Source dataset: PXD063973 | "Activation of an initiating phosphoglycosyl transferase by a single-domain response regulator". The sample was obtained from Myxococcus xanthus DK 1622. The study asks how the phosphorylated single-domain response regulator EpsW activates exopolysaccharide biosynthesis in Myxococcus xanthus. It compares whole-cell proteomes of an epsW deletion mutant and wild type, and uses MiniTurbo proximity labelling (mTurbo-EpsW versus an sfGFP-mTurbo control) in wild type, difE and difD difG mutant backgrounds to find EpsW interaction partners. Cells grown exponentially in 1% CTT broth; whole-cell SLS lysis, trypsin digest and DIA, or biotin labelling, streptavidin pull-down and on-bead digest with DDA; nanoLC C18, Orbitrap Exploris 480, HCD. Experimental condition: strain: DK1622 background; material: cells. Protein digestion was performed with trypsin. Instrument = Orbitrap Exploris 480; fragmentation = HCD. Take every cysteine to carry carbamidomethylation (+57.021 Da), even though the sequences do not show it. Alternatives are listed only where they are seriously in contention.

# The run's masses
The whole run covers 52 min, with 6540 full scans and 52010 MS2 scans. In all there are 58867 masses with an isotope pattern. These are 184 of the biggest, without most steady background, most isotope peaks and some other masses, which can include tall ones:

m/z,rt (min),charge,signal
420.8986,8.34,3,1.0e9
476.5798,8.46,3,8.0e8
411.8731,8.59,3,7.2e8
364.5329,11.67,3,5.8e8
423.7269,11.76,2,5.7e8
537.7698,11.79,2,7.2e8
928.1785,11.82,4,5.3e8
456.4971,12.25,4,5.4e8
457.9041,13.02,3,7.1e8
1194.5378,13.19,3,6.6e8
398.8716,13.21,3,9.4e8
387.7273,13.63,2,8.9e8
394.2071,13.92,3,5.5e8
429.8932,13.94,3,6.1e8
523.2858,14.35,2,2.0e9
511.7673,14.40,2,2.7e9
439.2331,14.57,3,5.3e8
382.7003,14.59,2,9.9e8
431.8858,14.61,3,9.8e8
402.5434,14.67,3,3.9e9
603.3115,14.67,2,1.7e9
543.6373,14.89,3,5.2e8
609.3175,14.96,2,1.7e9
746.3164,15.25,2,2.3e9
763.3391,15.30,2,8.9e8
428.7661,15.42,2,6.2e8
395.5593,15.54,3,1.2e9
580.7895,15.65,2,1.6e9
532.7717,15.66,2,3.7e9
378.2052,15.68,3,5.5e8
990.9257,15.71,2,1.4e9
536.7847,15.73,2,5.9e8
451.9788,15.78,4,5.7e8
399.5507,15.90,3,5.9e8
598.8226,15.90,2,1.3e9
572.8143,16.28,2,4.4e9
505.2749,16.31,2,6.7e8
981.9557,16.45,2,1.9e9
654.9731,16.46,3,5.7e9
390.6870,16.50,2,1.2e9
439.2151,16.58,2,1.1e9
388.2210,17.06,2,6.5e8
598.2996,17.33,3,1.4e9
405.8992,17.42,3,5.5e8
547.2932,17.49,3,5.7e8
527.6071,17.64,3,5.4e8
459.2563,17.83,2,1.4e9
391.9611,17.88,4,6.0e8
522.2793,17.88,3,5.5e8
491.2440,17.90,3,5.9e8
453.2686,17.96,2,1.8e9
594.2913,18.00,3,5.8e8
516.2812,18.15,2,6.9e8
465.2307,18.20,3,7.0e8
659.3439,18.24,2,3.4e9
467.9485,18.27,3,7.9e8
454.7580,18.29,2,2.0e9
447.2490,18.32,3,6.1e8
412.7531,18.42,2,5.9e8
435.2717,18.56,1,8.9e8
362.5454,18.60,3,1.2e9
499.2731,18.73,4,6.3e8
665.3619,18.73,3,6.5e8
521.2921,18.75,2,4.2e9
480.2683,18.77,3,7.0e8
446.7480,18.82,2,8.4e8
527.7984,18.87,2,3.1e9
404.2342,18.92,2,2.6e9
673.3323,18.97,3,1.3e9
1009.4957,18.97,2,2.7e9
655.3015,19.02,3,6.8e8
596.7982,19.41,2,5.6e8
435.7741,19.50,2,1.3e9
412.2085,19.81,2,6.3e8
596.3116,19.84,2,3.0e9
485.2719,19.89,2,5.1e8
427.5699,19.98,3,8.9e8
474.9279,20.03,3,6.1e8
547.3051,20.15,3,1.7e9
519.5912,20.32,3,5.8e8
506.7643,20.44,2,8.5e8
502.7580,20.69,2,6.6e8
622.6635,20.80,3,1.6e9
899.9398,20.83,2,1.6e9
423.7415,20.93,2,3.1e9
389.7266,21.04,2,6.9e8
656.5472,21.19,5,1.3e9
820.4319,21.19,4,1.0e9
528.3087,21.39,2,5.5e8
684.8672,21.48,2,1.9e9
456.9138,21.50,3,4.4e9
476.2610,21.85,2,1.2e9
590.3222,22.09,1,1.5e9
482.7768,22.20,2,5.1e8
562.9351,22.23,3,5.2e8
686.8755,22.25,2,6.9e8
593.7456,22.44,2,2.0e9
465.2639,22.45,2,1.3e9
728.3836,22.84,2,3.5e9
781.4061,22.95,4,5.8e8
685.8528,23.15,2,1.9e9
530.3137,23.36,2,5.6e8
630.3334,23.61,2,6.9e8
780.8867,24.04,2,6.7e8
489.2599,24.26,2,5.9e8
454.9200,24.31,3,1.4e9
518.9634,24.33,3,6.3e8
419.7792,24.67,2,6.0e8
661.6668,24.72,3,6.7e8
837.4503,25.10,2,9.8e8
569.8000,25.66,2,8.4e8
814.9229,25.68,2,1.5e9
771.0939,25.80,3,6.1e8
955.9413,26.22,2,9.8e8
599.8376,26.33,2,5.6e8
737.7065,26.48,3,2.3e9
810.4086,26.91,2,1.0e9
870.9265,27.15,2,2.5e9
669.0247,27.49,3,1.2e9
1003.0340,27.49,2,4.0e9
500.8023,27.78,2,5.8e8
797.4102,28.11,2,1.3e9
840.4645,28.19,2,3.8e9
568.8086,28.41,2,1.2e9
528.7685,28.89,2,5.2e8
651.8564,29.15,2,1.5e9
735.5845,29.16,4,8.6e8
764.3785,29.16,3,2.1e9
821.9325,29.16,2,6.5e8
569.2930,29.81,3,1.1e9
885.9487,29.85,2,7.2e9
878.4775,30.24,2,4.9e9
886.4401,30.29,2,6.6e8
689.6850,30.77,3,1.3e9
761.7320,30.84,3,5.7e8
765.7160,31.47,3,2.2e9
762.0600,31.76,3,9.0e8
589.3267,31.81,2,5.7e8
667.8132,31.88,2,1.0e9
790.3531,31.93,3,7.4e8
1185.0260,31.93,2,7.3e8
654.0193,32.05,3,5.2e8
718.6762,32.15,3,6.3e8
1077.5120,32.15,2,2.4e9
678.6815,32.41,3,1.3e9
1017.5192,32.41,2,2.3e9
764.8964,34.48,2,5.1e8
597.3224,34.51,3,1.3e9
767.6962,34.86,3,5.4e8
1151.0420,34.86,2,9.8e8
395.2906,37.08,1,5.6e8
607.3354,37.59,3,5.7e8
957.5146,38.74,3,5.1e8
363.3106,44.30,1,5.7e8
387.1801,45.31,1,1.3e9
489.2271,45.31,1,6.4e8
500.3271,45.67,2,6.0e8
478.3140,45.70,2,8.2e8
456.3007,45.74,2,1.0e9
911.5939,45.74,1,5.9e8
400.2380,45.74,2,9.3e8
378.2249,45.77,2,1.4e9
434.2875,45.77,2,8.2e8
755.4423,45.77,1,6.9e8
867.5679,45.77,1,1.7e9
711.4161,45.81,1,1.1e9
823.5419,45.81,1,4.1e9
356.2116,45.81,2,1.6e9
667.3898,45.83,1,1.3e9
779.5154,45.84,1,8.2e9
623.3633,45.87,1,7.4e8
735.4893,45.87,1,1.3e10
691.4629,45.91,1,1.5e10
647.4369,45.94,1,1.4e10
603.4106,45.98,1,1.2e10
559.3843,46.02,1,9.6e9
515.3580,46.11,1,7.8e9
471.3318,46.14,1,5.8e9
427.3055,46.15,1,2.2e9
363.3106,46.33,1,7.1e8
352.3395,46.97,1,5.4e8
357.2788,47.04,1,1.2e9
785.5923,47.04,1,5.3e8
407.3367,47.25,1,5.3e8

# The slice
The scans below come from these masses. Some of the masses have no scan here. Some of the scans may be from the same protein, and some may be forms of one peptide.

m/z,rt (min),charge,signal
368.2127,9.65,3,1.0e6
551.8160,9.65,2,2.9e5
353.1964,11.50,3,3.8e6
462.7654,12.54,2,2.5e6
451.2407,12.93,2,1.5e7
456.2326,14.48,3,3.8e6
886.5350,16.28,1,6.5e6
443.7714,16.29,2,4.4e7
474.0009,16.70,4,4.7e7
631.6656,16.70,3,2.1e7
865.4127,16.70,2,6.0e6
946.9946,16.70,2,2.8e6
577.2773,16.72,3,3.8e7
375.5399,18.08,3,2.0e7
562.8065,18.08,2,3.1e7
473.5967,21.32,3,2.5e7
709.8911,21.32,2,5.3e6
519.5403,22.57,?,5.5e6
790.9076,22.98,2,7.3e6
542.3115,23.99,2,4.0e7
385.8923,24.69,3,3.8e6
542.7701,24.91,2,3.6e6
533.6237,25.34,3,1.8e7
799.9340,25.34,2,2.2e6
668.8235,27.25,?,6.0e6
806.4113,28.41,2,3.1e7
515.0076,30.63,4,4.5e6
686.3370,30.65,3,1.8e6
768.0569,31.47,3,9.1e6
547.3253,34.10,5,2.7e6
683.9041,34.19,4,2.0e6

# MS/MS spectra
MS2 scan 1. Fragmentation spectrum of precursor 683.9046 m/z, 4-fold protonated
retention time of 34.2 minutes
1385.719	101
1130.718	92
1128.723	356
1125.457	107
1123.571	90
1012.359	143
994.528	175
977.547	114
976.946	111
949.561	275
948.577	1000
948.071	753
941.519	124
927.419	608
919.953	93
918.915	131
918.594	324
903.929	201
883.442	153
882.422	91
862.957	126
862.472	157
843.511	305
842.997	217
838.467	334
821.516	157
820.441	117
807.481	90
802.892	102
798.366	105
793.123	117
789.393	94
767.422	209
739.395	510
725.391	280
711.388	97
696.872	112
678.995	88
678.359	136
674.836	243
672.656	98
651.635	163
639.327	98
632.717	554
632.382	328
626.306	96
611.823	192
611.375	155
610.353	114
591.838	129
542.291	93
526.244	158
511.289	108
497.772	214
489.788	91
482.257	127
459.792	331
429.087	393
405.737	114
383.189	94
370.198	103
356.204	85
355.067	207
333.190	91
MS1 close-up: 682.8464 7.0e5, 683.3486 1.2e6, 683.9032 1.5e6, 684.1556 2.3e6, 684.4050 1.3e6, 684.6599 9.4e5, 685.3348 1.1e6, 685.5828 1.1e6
Leading candidate: IDKPGDLVPLAEDLKPLPPIHTLLK, very likely, 90%
Peak identities:
- 370.20: b7 2+
- 383.19: int PGDL
- 459.79: y8 2+
- 482.26: int PGDLV
- 511.29: b5
- 626.31: b6
- 632.38: y17 3+
- 632.72: y17 3+ isotope
- 739.40: b7
- 807.48: y14 2+
- 820.44: b8-H2O
- 821.52: y7
- 838.47: b8
- 843.00: y15 2+
- 918.59: y8
- 948.07: y17 2+
- 948.58: y17 2+ isotope
- 1128.72: y10

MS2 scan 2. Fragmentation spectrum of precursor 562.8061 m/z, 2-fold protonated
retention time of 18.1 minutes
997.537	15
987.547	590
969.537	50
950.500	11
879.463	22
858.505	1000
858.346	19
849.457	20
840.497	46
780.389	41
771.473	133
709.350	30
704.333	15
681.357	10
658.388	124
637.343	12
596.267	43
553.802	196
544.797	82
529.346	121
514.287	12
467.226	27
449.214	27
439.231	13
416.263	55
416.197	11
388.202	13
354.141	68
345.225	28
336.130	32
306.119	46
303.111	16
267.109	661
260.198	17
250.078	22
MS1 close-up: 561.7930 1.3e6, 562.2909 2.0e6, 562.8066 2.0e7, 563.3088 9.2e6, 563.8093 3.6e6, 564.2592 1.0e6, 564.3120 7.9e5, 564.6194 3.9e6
Leading candidate: HESLELAVAR, near certain, 99%
Peak identities:
- 267.11: b2
- 336.13: b3-H2O
- 345.23: y3
- 354.14: b3
- 416.26: y4
- 439.23: a4
- 449.21: b4-H2O
- 467.23: b4
- 529.35: y5
- 553.80: parent-H2O 2+
- 596.27: b5
- 658.39: y6
- 681.36: a6
- 709.35: b6
- 771.47: y7
- 780.39: b7
- 840.50: y8-H2O
- 858.51: y8
- 879.46: b8
- 950.50: b9
- 969.54: y9-H2O
- 987.55: y9

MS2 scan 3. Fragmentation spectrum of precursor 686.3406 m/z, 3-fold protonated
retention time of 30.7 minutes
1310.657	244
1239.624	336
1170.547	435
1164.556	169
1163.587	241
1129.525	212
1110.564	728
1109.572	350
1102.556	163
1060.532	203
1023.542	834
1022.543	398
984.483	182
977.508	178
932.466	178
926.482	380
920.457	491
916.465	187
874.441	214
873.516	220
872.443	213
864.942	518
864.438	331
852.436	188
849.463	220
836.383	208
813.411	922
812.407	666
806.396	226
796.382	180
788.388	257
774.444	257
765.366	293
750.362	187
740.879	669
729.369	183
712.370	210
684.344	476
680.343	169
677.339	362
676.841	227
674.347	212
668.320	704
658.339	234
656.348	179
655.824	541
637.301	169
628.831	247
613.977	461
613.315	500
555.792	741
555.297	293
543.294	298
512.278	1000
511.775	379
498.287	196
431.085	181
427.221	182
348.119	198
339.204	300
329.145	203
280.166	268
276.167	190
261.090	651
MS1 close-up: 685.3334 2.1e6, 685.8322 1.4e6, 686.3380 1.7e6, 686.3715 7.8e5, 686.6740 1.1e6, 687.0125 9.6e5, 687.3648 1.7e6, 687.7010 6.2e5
Leading candidate: AEQTFGLFDALVQHHTDK, near certain, 99%
Peak identities:
- 329.15: b3
- 637.30: y5
- 655.82: y11 2+
- 680.34: parent-H2O 3+
- 712.37: y12 2+
- 729.37: b7-H2O
- 740.88: y13 2+
- 765.37: y6
- 864.44: y7
- 864.94: y15 2+
- 920.46: y16-NH3 2+
- 977.51: y8
- 984.48: y17-H2O 2+
- 1163.59: y10
- 1310.66: y11
Likely also present: MESPLQAGFFSR, charge 2, m/z 685.33; its peaks: b2 261.09, y6 684.34, y7 812.41, y9 1022.54, y10 1109.57

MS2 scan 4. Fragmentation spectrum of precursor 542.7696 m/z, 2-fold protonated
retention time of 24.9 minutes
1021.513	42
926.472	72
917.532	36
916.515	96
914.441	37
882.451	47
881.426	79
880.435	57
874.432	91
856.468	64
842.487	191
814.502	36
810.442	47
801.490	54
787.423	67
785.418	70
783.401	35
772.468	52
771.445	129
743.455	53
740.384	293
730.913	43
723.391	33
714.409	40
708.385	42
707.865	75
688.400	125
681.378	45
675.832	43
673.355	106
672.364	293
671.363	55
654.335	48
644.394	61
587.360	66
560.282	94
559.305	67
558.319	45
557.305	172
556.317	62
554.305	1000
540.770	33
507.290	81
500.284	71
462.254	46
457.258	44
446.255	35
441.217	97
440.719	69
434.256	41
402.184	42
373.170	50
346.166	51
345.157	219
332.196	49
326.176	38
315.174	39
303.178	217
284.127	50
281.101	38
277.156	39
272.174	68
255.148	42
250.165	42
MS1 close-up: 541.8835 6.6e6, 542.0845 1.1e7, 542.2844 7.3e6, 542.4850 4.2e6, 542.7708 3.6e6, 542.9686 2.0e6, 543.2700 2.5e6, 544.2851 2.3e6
Leading candidate: SAWWPNAPR, near certain, 99%
Peak identities:
- 255.15: y2-NH3
- 272.17: y2
- 326.18: y3-NH3
- 345.16: b3
- 457.26: y4
- 554.31: y5
- 740.38: y6
- 926.47: y7

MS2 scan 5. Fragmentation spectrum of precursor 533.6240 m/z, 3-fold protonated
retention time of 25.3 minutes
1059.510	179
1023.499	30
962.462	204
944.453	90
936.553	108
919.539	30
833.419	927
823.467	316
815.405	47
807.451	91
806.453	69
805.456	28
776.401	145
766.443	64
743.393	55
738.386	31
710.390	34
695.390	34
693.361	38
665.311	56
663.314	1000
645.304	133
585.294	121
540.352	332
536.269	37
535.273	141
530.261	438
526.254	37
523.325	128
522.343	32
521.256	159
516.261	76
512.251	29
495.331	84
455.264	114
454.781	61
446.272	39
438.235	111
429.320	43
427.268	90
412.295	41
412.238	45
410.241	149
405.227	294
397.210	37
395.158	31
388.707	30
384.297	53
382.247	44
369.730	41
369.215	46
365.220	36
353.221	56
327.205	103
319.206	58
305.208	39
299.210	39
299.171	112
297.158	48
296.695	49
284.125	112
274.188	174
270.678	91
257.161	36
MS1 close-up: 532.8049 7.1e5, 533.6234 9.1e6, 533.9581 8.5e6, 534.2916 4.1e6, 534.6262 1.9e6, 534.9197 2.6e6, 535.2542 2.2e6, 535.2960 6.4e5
Leading candidate: LKGIQPEGLEEMVR, near certain, 99%
Peak identities:
- 257.16: y2-NH3
- 270.68: b5 2+
- 274.19: y2
- 284.13: int PEG
- 299.17: int GIQ
- 299.21: b3
- 319.21: b6 2+
- 384.30: a4
- 388.71: y6 2+
- 397.21: int PEGL
- 405.23: y3
- 412.24: b8 2+
- 412.30: b4
- 427.27: int KGIQ
- 516.26: y4-H2O
- 521.26: y9-H2O 2+
- 522.34: b5-H2O
- 523.33: b5-NH3
- 526.25: int PEGLE
- 530.26: y9 2+
- 540.35: b5
- 645.30: y5-H2O
- 663.31: y5
- 743.39: y13 2+
- 766.44: b7
- 776.40: y6
- 805.46: b8-H2O
- 806.45: b8-NH3
- 815.41: y7-H2O
- 823.47: b8
- 833.42: y7
- 936.55: b9
- 944.45: y8-H2O
- 962.46: y8
- 1059.51: y9

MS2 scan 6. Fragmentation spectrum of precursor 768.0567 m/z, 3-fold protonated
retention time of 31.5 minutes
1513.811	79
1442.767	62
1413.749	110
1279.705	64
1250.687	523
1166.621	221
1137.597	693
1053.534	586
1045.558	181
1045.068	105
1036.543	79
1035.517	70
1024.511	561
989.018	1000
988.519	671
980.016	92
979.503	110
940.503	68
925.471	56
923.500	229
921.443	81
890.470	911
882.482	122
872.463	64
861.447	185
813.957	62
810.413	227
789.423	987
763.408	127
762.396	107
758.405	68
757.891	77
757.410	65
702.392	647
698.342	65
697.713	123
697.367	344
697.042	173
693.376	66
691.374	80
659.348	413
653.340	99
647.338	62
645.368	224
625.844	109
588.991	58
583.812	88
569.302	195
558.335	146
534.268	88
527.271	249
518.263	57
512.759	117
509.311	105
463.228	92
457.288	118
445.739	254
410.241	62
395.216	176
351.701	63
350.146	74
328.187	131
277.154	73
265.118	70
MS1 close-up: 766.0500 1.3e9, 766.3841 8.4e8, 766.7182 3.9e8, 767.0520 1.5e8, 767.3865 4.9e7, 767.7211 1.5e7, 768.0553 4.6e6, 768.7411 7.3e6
Leading candidate: none found
Seems to contain ions of: DVLPDHLAYILYTSGSTGRPK, charge 3, m/z 768.41; its peaks: b3 328.19, y4 457.29, y5 558.34, y6 645.37, y7 702.39, y8 789.42, b8 861.45, y9 890.47, b9 1024.51, y10 1053.53, b10 1137.60, y11 1166.62, y12 1279.71, b12 1413.75, y13 1442.77

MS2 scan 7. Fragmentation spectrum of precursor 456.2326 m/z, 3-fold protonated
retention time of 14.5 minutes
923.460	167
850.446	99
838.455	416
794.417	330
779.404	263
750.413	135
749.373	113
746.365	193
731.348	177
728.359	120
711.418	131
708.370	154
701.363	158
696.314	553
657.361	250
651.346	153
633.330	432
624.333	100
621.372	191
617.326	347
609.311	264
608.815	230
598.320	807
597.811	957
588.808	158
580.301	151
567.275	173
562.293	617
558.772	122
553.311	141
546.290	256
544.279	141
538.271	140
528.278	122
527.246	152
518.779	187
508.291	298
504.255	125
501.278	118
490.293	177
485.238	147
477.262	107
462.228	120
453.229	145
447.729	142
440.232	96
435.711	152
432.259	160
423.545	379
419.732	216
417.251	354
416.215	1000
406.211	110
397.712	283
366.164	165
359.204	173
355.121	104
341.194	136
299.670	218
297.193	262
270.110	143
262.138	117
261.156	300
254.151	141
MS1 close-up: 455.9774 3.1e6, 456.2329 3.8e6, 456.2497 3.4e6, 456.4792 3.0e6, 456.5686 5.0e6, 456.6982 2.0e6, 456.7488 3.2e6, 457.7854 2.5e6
Leading candidate: TAASLEHLQPGDK, very likely, 90%
Peak identities:
- 262.14: y2
- 270.11: int PGD
- 397.71: y7 2+
- 416.22: y4
- 453.23: y8-H2O 2+
- 518.78: y9 2+
- 527.25: y5-NH3
- 544.28: y5
- 562.29: y10 2+
- 588.81: y11-H2O 2+
- 597.81: y11 2+
- 633.33: y12 2+
- 657.36: y6
- 794.42: y7
- 923.46: y8

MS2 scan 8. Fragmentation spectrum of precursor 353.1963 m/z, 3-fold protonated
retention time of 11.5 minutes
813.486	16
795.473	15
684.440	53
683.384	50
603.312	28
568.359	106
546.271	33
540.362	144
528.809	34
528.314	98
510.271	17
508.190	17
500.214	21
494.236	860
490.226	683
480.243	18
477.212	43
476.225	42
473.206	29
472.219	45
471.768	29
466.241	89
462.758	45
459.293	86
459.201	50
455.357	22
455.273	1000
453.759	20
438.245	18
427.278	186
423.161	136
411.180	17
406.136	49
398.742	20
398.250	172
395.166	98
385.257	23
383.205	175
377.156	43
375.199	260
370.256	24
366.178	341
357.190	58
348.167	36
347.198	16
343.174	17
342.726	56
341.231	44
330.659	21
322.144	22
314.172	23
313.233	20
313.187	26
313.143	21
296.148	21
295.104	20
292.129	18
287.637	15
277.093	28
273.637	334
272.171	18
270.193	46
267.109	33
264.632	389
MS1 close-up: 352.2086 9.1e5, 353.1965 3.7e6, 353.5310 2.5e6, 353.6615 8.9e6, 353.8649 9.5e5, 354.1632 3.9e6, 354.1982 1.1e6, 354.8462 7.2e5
Leading candidate: RIAGGLDEAR, near certain, 99%
Peak identities:
- 270.19: b2
- 313.23: a3
- 341.23: b3
- 347.20: parent-H2O 3+
- 357.19: y3-H2O
- 370.26: a4
- 375.20: y3
- 398.25: b4
- 427.28: a5
- 438.25: b5-NH3
- 455.27: b5
- 472.22: y4-H2O
- 490.23: y4
- 540.36: a6
- 568.36: b6
- 603.31: y5
- 683.38: b7

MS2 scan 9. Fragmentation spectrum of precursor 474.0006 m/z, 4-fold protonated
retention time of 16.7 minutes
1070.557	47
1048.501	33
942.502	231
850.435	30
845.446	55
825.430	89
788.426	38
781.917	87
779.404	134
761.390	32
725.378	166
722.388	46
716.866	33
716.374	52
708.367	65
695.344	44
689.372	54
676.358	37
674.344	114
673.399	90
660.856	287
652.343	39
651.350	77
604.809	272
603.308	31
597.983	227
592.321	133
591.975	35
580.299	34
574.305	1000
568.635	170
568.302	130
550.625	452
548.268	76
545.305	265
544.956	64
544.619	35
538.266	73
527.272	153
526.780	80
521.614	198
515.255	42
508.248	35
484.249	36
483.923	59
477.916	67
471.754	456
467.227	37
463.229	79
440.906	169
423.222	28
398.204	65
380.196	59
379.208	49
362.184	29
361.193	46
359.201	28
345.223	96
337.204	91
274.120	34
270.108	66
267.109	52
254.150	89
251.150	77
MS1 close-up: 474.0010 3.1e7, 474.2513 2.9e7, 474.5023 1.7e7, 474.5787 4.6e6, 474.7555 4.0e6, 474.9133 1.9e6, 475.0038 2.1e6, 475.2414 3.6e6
Compared with scan 7, the neutral mass is about 526.30 Da heavier. Moved by the same mass, divided by the ion's charge: that scan's y2 to 788.43 (y7 here), y4 to 942.50 (y9 here), y5 to 1070.56 (y10 here), y7 2+ to 660.86 (y12 2+ here), y9 2+ to 781.92 (y14 2+ here).
Leading candidate: TAASLEHLQPGDKAELGR, near certain, 99%
Peak identities:
- 251.15: int HL
- 267.11: int EH
- 270.11: int PGD
- 337.20: y6 2+
- 345.22: y3
- 362.18: int LEH-H2O
- 379.21: int HLQ
- 380.20: int LEH
- 398.20: int PGDK
- 423.22: y8 2+
- 440.91: y12 3+
- 467.23: int SLEH
- 471.75: y9 2+
- 483.92: y13 3+
- 508.25: int EHLQ
- 521.61: y14 3+
- 526.78: y10-H2O 2+
- 527.27: y10-NH3 2+
- 545.31: y5
- 550.63: y15 3+
- 574.31: y16 3+
- 592.32: y11 2+
- 597.98: y17 3+
- 652.34: y12-NH3 2+
- 660.86: y12 2+
- 673.40: y6
- 716.37: y13-H2O 2+
- 716.87: y13-NH3 2+
- 725.38: y13 2+
- 781.92: y14 2+
- 788.43: y7
- 825.43: y15 2+
- 845.45: y8
- 942.50: y9
- 1070.56: y10

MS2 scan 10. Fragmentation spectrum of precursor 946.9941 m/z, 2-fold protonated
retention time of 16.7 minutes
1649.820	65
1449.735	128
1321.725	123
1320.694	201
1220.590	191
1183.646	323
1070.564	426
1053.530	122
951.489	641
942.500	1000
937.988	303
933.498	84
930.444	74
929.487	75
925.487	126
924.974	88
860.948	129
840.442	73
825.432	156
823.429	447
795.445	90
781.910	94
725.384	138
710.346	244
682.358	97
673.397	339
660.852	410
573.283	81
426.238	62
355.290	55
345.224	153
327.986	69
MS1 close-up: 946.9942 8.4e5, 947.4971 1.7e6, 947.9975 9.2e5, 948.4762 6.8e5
The same neutral mass as scan 9, in a different charge state and at about the same time. The peaks in common include scan 9's y3, y6, y9, y10, y12 2+, y13 2+, y14 2+ and y15 2+.
Leading candidate: TAASLEHLQPGDKAELGR, near certain, 99%
Peak identities:
- 345.22: y3
- 426.24: b5-H2O
- 573.28: b6
- 660.85: y12 2+
- 673.40: y6
- 710.35: b7
- 725.38: y13 2+
- 781.91: y14 2+
- 823.43: b8
- 825.43: y15 2+
- 860.95: y16 2+
- 937.99: parent-H2O 2+
- 942.50: y9
- 951.49: b9
- 1053.53: y10-NH3
- 1070.56: y10
- 1183.65: y11
- 1220.59: b12
- 1320.69: y12
- 1449.74: y13

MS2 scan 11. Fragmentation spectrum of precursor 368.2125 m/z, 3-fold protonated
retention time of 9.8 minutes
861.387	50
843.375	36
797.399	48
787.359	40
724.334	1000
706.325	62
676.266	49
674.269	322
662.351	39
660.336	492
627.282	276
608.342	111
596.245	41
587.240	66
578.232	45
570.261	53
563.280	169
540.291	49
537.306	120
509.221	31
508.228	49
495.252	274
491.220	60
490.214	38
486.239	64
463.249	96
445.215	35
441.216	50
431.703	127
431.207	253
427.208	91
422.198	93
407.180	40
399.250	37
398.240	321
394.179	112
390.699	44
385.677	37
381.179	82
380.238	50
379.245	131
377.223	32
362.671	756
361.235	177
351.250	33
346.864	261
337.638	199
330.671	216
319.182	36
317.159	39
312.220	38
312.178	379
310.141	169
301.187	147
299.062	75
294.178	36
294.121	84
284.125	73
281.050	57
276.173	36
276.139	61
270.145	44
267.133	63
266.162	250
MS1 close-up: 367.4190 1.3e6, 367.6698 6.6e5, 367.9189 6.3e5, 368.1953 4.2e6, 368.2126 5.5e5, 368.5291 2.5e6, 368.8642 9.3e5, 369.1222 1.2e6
Leading candidate: KVPPDAPPPGK, very likely, 90%
Peak identities:
- 301.19: y3
- 398.24: y4
- 537.31: b5
- 608.34: b6
Likely also present: KM(+15.99)MTATLSCDHR, charge 4, m/z 367.42; its peaks: b2 276.14, y2 312.18, b3 407.18, y3 427.21, b4 508.23, y5 674.27

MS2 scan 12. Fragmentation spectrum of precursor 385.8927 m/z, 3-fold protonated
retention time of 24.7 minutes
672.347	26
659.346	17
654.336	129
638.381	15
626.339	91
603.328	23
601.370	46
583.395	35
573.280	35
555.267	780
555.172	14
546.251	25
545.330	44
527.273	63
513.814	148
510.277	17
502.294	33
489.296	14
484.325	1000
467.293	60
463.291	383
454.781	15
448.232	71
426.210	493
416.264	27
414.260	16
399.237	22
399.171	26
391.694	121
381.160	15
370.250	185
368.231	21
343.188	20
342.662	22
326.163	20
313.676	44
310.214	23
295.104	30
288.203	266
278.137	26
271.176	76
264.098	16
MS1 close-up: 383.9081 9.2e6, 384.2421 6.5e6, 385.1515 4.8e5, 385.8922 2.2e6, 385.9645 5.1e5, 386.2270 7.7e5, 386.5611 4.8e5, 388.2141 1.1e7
Leading candidate: ETWRVPVLR, near certain, 99%
Peak identities:
- 271.18: y2-NH3
- 278.14: b4-H2O 2+
- 288.20: y2
- 310.21: int PVL
- 343.19: int WR
- 370.25: y6 2+
- 399.17: b3-H2O
- 454.78: y7-NH3 2+
- 463.29: y7 2+
- 467.29: y4-NH3
- 484.33: y4
- 513.81: y8 2+
- 555.27: b4-H2O
- 573.28: b4
- 583.40: y5
- 654.34: b5-H2O
- 672.35: b5

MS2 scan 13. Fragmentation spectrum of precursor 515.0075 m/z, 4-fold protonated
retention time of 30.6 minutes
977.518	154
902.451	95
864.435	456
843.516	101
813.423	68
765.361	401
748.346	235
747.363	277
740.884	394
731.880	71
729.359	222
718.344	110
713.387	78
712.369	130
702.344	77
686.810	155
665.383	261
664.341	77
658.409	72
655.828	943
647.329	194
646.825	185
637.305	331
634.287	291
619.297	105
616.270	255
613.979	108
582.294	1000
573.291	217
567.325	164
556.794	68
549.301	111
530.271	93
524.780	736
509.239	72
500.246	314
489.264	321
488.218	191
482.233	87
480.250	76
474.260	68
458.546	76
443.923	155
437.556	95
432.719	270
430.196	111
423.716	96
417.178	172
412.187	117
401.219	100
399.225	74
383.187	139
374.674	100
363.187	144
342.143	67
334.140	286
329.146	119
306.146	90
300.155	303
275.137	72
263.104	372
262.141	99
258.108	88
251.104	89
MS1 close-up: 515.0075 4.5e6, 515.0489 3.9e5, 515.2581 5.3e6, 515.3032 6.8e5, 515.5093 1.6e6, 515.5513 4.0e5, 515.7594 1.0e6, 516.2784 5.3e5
The same neutral mass as scan 3, in a different charge state and at about the same time. Shared peaks include scan 3's b3, y5, y6, y7, y8, y11 2+, y12 2+ and y13 2+.
Leading candidate: AEQTFGLFDALVQHHTDK, near certain, 99%
Peak identities:
- 258.11: int EQ
- 262.14: y2
- 263.10: int FD
- 300.16: int DAL
- 306.15: int TFG
- 329.15: b3
- 334.14: int FDA
- 363.19: y3
- 374.67: y6-NH3 2+
- 383.19: y6 2+
- 399.23: int DALV
- 412.19: b4-H2O
- 423.72: y7-H2O 2+
- 430.20: b4
- 432.72: y7 2+
- 437.56: y11 3+
- 480.25: y8-H2O 2+
- 482.23: y4-H2O
- 489.26: y8 2+
- 500.25: y4
- 524.78: y9 2+
- 573.29: y10-H2O 2+
- 582.29: y10 2+
- 616.27: b6-H2O
- 619.30: y5-H2O
- 634.29: b6
- 637.31: y5
- 646.83: y11-H2O 2+
- 647.33: y11-H2O 2+ isotope
- 655.83: y11 2+
- 712.37: y12 2+
- 729.36: b7-H2O
- 731.88: y13-H2O 2+
- 740.88: y13 2+
- 747.36: b7
- 748.35: y6-NH3
- 765.36: y6
- 864.44: y7
- 977.52: y8

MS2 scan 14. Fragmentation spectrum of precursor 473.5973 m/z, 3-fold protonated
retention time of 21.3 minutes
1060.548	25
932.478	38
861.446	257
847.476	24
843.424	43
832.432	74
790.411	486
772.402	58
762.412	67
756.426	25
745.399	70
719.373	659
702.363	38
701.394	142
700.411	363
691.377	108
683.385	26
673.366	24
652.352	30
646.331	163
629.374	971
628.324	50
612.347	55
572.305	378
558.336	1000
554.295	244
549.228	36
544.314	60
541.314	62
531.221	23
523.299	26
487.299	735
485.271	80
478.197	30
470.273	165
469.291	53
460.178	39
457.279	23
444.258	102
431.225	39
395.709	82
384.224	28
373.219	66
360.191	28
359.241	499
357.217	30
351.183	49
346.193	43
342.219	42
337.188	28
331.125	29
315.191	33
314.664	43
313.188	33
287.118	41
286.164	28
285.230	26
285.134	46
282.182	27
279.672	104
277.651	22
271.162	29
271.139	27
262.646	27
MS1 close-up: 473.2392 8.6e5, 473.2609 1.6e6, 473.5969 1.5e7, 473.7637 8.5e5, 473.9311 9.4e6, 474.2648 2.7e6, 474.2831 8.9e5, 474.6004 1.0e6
Leading candidate: KIDGASFAAAQLAR, near certain, 99%
Peak identities:
- 271.14: int AAQ
- 271.16: y5-NH3 2+
- 277.65: b6-H2O 2+
- 279.67: y5 2+
- 313.19: int AQL
- 315.19: y6 2+
- 331.13: int DGAS
- 351.18: b7-H2O 2+
- 357.22: b3
- 359.24: y3
- 360.19: b7 2+
- 384.22: int AAQL
- 395.71: b8 2+
- 431.23: b9 2+
- 457.28: a5
- 469.29: y4-H2O
- 470.27: y4-NH3
- 485.27: b5
- 487.30: y4
- 541.31: y5-NH3
- 554.30: b6-H2O
- 558.34: y5
- 572.31: b6
- 612.35: y6-NH3
- 629.37: y6
- 683.39: y7-NH3
- 691.38: a7
- 700.41: y7
- 719.37: b7
- 762.41: a8
- 772.40: b8-H2O
- 790.41: b8
- 847.48: y8
- 861.45: b9
- 932.48: b10
- 1060.55: b11

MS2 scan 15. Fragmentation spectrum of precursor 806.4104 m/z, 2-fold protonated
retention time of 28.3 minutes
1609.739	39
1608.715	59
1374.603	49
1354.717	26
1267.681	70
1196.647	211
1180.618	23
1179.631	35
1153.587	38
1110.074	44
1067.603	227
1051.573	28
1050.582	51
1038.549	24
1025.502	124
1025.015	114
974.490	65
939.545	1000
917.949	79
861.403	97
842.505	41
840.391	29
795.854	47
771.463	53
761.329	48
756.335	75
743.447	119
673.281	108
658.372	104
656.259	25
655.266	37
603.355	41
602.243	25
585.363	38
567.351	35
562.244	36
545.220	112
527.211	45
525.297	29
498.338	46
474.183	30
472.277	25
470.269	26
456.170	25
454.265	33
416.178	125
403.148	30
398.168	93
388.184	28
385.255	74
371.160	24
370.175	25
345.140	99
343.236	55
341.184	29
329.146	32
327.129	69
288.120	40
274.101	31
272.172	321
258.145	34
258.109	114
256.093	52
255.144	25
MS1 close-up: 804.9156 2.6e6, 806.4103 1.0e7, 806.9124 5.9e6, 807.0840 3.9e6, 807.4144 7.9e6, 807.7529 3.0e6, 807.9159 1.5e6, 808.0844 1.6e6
Leading candidate: AADSAEQPALCLIPR, near certain, 99%
Peak identities:
- 255.14: y2-NH3
- 256.09: int ADS-H2O
- 258.11: b3
- 272.17: y2
- 274.10: int ADS
- 288.12: int SAE
- 327.13: b4-H2O
- 329.15: int AEQ
- 345.14: b4
- 385.26: y3
- 388.18: a5
- 398.17: b5-H2O
- 403.15: int DSAE
- 416.18: b5
- 498.34: y4
- 527.21: b6-H2O
- 545.22: b6
- 655.27: b7-H2O
- 656.26: b7-NH3
- 658.37: y5
- 673.28: b7
- 771.46: y6
- 939.55: y8
- 1050.58: y9-NH3
- 1067.60: y9
- 1179.63: y10-NH3
- 1196.65: y10
- 1267.68: y11
- 1354.72: y12
Likely also present: LSGLTLLLPHGYEGQGPEHSSAR, charge 3, m/z 807.08; its peaks: b3 258.15, b5 472.28, b6 585.36, y8 840.39, y13 1374.60, y15 1608.72

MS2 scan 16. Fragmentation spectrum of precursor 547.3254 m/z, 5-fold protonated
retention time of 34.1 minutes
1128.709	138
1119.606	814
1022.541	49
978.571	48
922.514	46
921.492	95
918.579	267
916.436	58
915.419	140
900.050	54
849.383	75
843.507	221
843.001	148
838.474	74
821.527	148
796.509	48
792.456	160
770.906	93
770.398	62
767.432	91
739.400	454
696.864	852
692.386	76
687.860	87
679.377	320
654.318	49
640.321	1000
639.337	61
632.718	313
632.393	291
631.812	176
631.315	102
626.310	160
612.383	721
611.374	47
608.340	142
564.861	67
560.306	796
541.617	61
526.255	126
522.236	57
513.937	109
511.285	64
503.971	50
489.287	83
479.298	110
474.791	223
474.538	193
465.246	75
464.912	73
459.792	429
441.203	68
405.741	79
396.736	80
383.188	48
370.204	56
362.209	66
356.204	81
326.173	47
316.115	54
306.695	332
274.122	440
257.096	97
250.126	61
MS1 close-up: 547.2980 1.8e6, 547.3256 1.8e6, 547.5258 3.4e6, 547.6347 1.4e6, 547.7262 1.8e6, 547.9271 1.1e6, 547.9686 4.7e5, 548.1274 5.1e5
The same neutral mass as scan 1, in a different charge state and at about the same time. Recurring here: that scan's b7 2+, b8, y7, y8, y8 2+, y10, y15 2+ and y17 3+.
Leading candidate: IDKPGDLVPLAEDLKPLPPIHTLLK, very likely, 90%
Peak identities:
- 370.20: b7 2+
- 459.79: y8 2+
- 511.29: b5
- 564.86: y10 2+
- 626.31: b6
- 632.39: y17 3+
- 739.40: b7
- 821.53: y7
- 838.47: b8
- 843.00: y15 2+
- 843.51: y15 2+ isotope
- 918.58: y8
- 1128.71: y10

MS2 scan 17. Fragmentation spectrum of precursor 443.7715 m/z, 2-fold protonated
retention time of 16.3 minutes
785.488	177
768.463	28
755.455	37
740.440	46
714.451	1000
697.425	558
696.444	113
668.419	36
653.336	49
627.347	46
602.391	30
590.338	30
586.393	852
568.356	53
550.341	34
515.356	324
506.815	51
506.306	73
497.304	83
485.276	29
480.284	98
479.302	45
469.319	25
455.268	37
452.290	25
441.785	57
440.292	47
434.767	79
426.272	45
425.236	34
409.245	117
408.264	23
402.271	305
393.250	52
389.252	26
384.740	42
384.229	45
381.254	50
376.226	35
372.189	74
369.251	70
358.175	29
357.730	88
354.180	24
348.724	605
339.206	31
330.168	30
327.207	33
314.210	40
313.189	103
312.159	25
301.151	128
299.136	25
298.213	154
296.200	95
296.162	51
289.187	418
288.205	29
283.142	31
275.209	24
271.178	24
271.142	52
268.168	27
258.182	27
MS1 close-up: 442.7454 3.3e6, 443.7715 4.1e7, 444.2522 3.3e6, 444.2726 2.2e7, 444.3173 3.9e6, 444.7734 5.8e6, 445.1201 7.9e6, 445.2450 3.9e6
Leading candidate: TAQALLAAK, near certain, 99%
Peak identities:
- 258.18: y5 2+
- 271.14: int AQA
- 271.18: y3-H2O
- 283.14: b3-H2O
- 289.19: y3
- 298.21: int ALL
- 301.15: b3
- 313.19: int QAL
- 354.18: b4-H2O
- 357.73: y7 2+
- 369.25: int ALLA
- 372.19: b4
- 384.74: y8-NH3 2+
- 393.25: y8 2+
- 402.27: y4
- 426.27: int QALL
- 434.77: parent-H2O 2+
- 485.28: b5
- 515.36: y5
- 586.39: y6
- 697.43: y7-NH3
- 714.45: y7
- 740.44: b8
- 768.46: y8-NH3
- 785.49: y8

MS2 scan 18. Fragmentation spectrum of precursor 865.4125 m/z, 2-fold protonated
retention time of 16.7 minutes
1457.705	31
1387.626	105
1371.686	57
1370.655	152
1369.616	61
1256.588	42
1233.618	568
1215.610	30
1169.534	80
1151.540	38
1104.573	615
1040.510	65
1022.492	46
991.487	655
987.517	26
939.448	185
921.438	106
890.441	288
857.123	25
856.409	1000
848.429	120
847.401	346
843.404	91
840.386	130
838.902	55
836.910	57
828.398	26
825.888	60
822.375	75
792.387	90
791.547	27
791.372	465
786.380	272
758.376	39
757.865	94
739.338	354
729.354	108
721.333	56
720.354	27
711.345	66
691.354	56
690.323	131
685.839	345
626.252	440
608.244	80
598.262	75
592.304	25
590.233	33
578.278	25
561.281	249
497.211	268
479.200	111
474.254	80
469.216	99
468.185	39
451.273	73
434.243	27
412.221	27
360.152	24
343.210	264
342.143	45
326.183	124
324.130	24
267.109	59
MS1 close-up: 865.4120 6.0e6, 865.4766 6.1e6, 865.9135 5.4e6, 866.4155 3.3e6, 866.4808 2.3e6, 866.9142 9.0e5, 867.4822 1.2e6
Leading candidate: GTGGSHELTVTESMPAR, near certain, 99%
Peak identities:
- 267.11: int HE
- 326.18: y3-NH3
- 342.14: b5-H2O
- 343.21: y3
- 360.15: b5
- 469.22: a6
- 474.25: y4
- 479.20: b6-H2O
- 497.21: b6
- 561.28: y5
- 598.26: a7
- 608.24: b7-H2O
- 626.25: b7
- 685.84: y12 2+
- 690.32: y6
- 711.35: a8
- 720.35: y13-H2O 2+
- 721.33: b8-H2O
- 729.35: y13 2+
- 739.34: b8
- 757.87: y14 2+
- 786.38: y15 2+
- 791.37: y7
- 822.38: b9-H2O
- 828.40: y16-NH3 2+
- 836.91: y16 2+
- 840.39: b9
- 856.41: parent-H2O 2+
- 890.44: y8
- 921.44: b10-H2O
- 939.45: b10
- 991.49: y9
- 1022.49: b11-H2O
- 1040.51: b11
- 1104.57: y10
- 1151.54: b12-H2O
- 1169.53: b12
- 1215.61: y11-H2O
- 1233.62: y11
- 1256.59: b13
- 1369.62: b14-H2O
- 1387.63: b14
- 1457.71: y13

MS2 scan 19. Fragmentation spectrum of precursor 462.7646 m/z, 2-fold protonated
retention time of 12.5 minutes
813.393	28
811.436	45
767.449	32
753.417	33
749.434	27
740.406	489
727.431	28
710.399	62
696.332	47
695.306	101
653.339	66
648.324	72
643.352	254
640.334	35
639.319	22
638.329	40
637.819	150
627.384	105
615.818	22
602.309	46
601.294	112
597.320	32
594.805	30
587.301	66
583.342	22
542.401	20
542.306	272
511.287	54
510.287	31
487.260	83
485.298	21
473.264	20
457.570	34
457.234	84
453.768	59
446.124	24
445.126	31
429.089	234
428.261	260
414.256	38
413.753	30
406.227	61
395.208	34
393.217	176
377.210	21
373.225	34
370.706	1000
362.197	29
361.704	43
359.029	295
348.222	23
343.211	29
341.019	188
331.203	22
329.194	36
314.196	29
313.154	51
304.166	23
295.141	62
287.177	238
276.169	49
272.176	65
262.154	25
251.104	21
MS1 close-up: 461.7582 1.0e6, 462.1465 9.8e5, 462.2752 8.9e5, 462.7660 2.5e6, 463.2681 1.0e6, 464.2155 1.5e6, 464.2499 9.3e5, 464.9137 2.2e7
Leading candidate: none found

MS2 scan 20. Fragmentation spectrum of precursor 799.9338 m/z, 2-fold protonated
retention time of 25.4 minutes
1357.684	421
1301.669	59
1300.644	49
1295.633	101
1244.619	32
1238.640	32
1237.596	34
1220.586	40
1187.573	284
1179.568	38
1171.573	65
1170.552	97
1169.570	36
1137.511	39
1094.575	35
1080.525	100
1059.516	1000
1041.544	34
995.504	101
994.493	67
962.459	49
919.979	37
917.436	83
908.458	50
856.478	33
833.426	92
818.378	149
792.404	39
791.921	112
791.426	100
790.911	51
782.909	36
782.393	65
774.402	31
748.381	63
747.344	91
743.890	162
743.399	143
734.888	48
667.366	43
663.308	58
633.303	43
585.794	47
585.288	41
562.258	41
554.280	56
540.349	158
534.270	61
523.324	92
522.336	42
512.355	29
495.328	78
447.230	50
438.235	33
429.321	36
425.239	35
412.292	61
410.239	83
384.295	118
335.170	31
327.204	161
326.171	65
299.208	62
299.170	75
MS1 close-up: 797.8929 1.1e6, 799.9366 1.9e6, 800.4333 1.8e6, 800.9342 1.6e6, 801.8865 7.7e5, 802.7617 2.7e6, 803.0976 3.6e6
The same neutral mass as scan 5, at another charge and at about the same time. Shared peaks include that scan's b3, b4, b5, y5, y7, y8, y9 and y13 2+.
Leading candidate: LKGIQPEGLEEMVR, near certain, 99%
Peak identities:
- 299.17: int GIQ
- 299.21: b3
- 384.30: a4
- 412.29: b4
- 512.36: a5
- 522.34: b5-H2O
- 523.32: b5-NH3
- 534.27: y4
- 540.35: b5
- 585.29: y10-H2O 2+
- 585.79: y10-H2O 2+ isotope
- 663.31: y5
- 743.40: y13 2+
- 791.43: parent-NH3 2+
- 791.92: parent-NH3 2+ isotope
- 833.43: y7
- 962.46: y8
- 1059.52: y9
- 1169.57: y10-H2O
- 1170.55: y10-NH3
- 1187.57: y10
- 1300.64: y11
- 1357.68: y12

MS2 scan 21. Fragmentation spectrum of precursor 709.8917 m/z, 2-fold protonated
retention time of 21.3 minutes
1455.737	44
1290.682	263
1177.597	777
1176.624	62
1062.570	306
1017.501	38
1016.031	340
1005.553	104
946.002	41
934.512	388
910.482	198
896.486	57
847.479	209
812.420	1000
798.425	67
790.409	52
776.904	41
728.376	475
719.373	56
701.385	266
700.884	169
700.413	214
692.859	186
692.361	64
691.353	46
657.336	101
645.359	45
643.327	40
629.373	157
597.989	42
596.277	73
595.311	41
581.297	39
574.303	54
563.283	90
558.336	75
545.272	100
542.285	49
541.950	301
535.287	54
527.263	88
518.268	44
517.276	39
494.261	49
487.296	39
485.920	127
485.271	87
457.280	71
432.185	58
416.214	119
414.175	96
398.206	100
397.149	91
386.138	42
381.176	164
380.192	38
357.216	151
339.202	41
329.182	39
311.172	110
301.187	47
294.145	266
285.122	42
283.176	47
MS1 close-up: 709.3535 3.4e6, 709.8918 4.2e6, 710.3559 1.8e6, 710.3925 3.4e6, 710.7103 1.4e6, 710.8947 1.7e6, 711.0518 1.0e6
The same neutral mass as scan 14, in a different charge state and at about the same time. Shared peaks include scan 14's b5, b7, b8, y4, y5, y6, y7 and y8.
Leading candidate: KIDGASFAAAQLAR, near certain, 99%
Peak identities:
- 339.20: b3-H2O
- 357.22: b3
- 457.28: a5
- 485.27: b5
- 487.30: y4
- 558.34: y5
- 629.37: y6
- 700.41: y7
- 700.88: parent-H2O 2+
- 701.39: parent-NH3 2+
- 719.37: b7
- 790.41: b8
- 847.48: y8
- 934.51: y9
- 1005.55: y10
- 1062.57: y11
- 1177.60: y12
- 1290.68: y13

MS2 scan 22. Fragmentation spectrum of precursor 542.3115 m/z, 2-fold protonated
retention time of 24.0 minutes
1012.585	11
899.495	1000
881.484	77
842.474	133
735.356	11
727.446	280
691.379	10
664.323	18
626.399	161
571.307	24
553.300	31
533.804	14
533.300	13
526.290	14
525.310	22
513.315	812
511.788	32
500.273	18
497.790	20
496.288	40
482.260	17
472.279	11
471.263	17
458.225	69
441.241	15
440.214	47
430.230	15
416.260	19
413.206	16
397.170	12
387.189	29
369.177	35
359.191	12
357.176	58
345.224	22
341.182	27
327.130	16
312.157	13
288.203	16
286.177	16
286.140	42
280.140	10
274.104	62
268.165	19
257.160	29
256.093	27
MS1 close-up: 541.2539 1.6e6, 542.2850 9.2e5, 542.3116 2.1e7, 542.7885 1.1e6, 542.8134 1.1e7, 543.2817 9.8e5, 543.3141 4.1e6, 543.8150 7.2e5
Leading candidate: ALGDTLPAGLR, near certain, 99%
Peak identities:
- 256.09: int GDT-H2O
- 257.16: y5 2+
- 274.10: int GDT
- 286.14: int LGD
- 288.20: y2
- 345.22: y3
- 357.18: b4
- 387.19: int LGDT
- 416.26: y4
- 430.23: a5
- 440.21: b5-H2O
- 458.23: b5
- 496.29: y5-NH3
- 497.79: y10-H2O 2+
- 513.32: y5
- 533.80: parent-NH3 2+
- 553.30: b6-H2O
- 571.31: b6
- 626.40: y6
- 727.45: y7
- 842.47: y8
- 881.48: y9-H2O
- 899.50: y9
- 1012.59: y10

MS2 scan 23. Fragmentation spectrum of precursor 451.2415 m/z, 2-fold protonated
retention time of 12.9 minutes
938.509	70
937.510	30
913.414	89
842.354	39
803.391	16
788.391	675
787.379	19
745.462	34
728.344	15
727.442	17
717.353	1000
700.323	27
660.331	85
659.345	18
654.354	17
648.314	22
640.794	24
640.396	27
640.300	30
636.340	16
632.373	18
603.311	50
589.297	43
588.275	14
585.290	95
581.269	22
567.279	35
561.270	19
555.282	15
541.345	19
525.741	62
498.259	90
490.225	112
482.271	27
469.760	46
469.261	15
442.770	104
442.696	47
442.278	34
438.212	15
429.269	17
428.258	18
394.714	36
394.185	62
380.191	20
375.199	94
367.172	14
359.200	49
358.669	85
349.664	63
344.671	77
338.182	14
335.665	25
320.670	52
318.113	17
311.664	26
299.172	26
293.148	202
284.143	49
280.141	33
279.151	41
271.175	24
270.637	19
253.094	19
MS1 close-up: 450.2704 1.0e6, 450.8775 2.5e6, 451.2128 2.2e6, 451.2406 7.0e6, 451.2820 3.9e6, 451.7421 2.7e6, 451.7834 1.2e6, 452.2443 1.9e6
Compared with scan 8, this peptide measures about 156.10 Da lighter. Recurring here: scan 8's y3, y4 and y5. Moved by the same mass: that scan's b5 to 299.17 (b4 here).
Leading candidate: IAGGLDEAR, near certain, 99%
Peak identities:
- 271.18: a4
- 299.17: b4
- 375.20: y3
- 490.23: y4
- 603.31: y5
- 660.33: y6
- 700.32: y7-NH3
- 717.35: y7
- 788.39: y8
Likely also present: RLTGIVSR, charge 2, m/z 451.28; its peaks: b5 541.35, y6 632.37, b7 727.44, y7 745.46

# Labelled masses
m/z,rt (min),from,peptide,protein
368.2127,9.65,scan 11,KVPPDAPPPGK,Heat shock protein 70 family protein (Q1D1K0)
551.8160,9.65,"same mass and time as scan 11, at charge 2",KVPPDAPPPGK,Heat shock protein 70 family protein (Q1D1K0)
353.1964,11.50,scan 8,RIAGGLDEAR,Heat shock protein 70 family protein (Q1D1K0)
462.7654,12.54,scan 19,unknown,-
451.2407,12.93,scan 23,IAGGLDEAR,Heat shock protein 70 family protein (Q1D1K0)
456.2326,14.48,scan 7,TAASLEHLQPGDK,Heat shock protein 70 family protein (Q1D1K0)
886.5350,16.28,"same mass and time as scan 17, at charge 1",TAQALLAAK,Heat shock protein 70 family protein (Q1D1K0)
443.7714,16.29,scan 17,TAQALLAAK,Heat shock protein 70 family protein (Q1D1K0)
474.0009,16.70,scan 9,TAASLEHLQPGDKAELGR,Heat shock protein 70 family protein (Q1D1K0)
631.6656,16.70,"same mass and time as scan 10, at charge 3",TAASLEHLQPGDKAELGR,Heat shock protein 70 family protein (Q1D1K0)
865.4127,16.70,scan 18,GTGGSHELTVTESMPAR,Heat shock protein 70 family protein (Q1D1K0)
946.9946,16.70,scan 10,TAASLEHLQPGDKAELGR,Heat shock protein 70 family protein (Q1D1K0)
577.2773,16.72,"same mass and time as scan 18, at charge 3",GTGGSHELTVTESMPAR,Heat shock protein 70 family protein (Q1D1K0)
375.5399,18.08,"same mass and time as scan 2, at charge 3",HESLELAVAR,Heat shock protein 70 family protein (Q1D1K0)
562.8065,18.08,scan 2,HESLELAVAR,Heat shock protein 70 family protein (Q1D1K0)
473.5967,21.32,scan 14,KIDGASFAAAQLAR,Heat shock protein 70 family protein (Q1D1K0)
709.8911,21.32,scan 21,KIDGASFAAAQLAR,Heat shock protein 70 family protein (Q1D1K0)
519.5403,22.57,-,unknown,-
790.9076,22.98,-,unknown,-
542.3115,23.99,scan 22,ALGDTLPAGLR,Heat shock protein 70 family protein (Q1D1K0)
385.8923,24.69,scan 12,ETWRVPVLR,Heat shock protein 70 family protein (Q1D1K0)
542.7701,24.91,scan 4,SAWWPNAPR,Heat shock protein 70 family protein (Q1D1K0)
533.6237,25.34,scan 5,LKGIQPEGLEEMVR,Heat shock protein 70 family protein (Q1D1K0)
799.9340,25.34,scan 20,LKGIQPEGLEEMVR,Heat shock protein 70 family protein (Q1D1K0)
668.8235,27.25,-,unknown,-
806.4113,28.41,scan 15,AADSAEQPALCLIPR,Heat shock protein 70 family protein (Q1D1K0)
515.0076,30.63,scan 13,AEQTFGLFDALVQHHTDK,Heat shock protein 70 family protein (Q1D1K0)
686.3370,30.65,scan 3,AEQTFGLFDALVQHHTDK,Heat shock protein 70 family protein (Q1D1K0)
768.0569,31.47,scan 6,unknown,-
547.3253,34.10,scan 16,IDKPGDLVPLAEDLKPLPPIHTLLK,Heat shock protein 70 family protein (Q1D1K0)
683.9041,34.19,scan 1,IDKPGDLVPLAEDLKPLPPIHTLLK,Heat shock protein 70 family protein (Q1D1K0)

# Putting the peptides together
- Scans 1, 2, 3, 4, 5, 7, 8, 9, 10, 11, 12, 13, 14, 15, 16, 17, 18, 20, 21, 22 and 23: 16 peptides of Heat shock protein 70 family protein (MXAN_5323, Q1D1K0). These scans cover residues 423-431, 437-446, 477-491, 526-550, 594-610, 649-657, 701-718, 730-739, 754-796, 852-865, 882-890 and 913-923 of its 925 residues.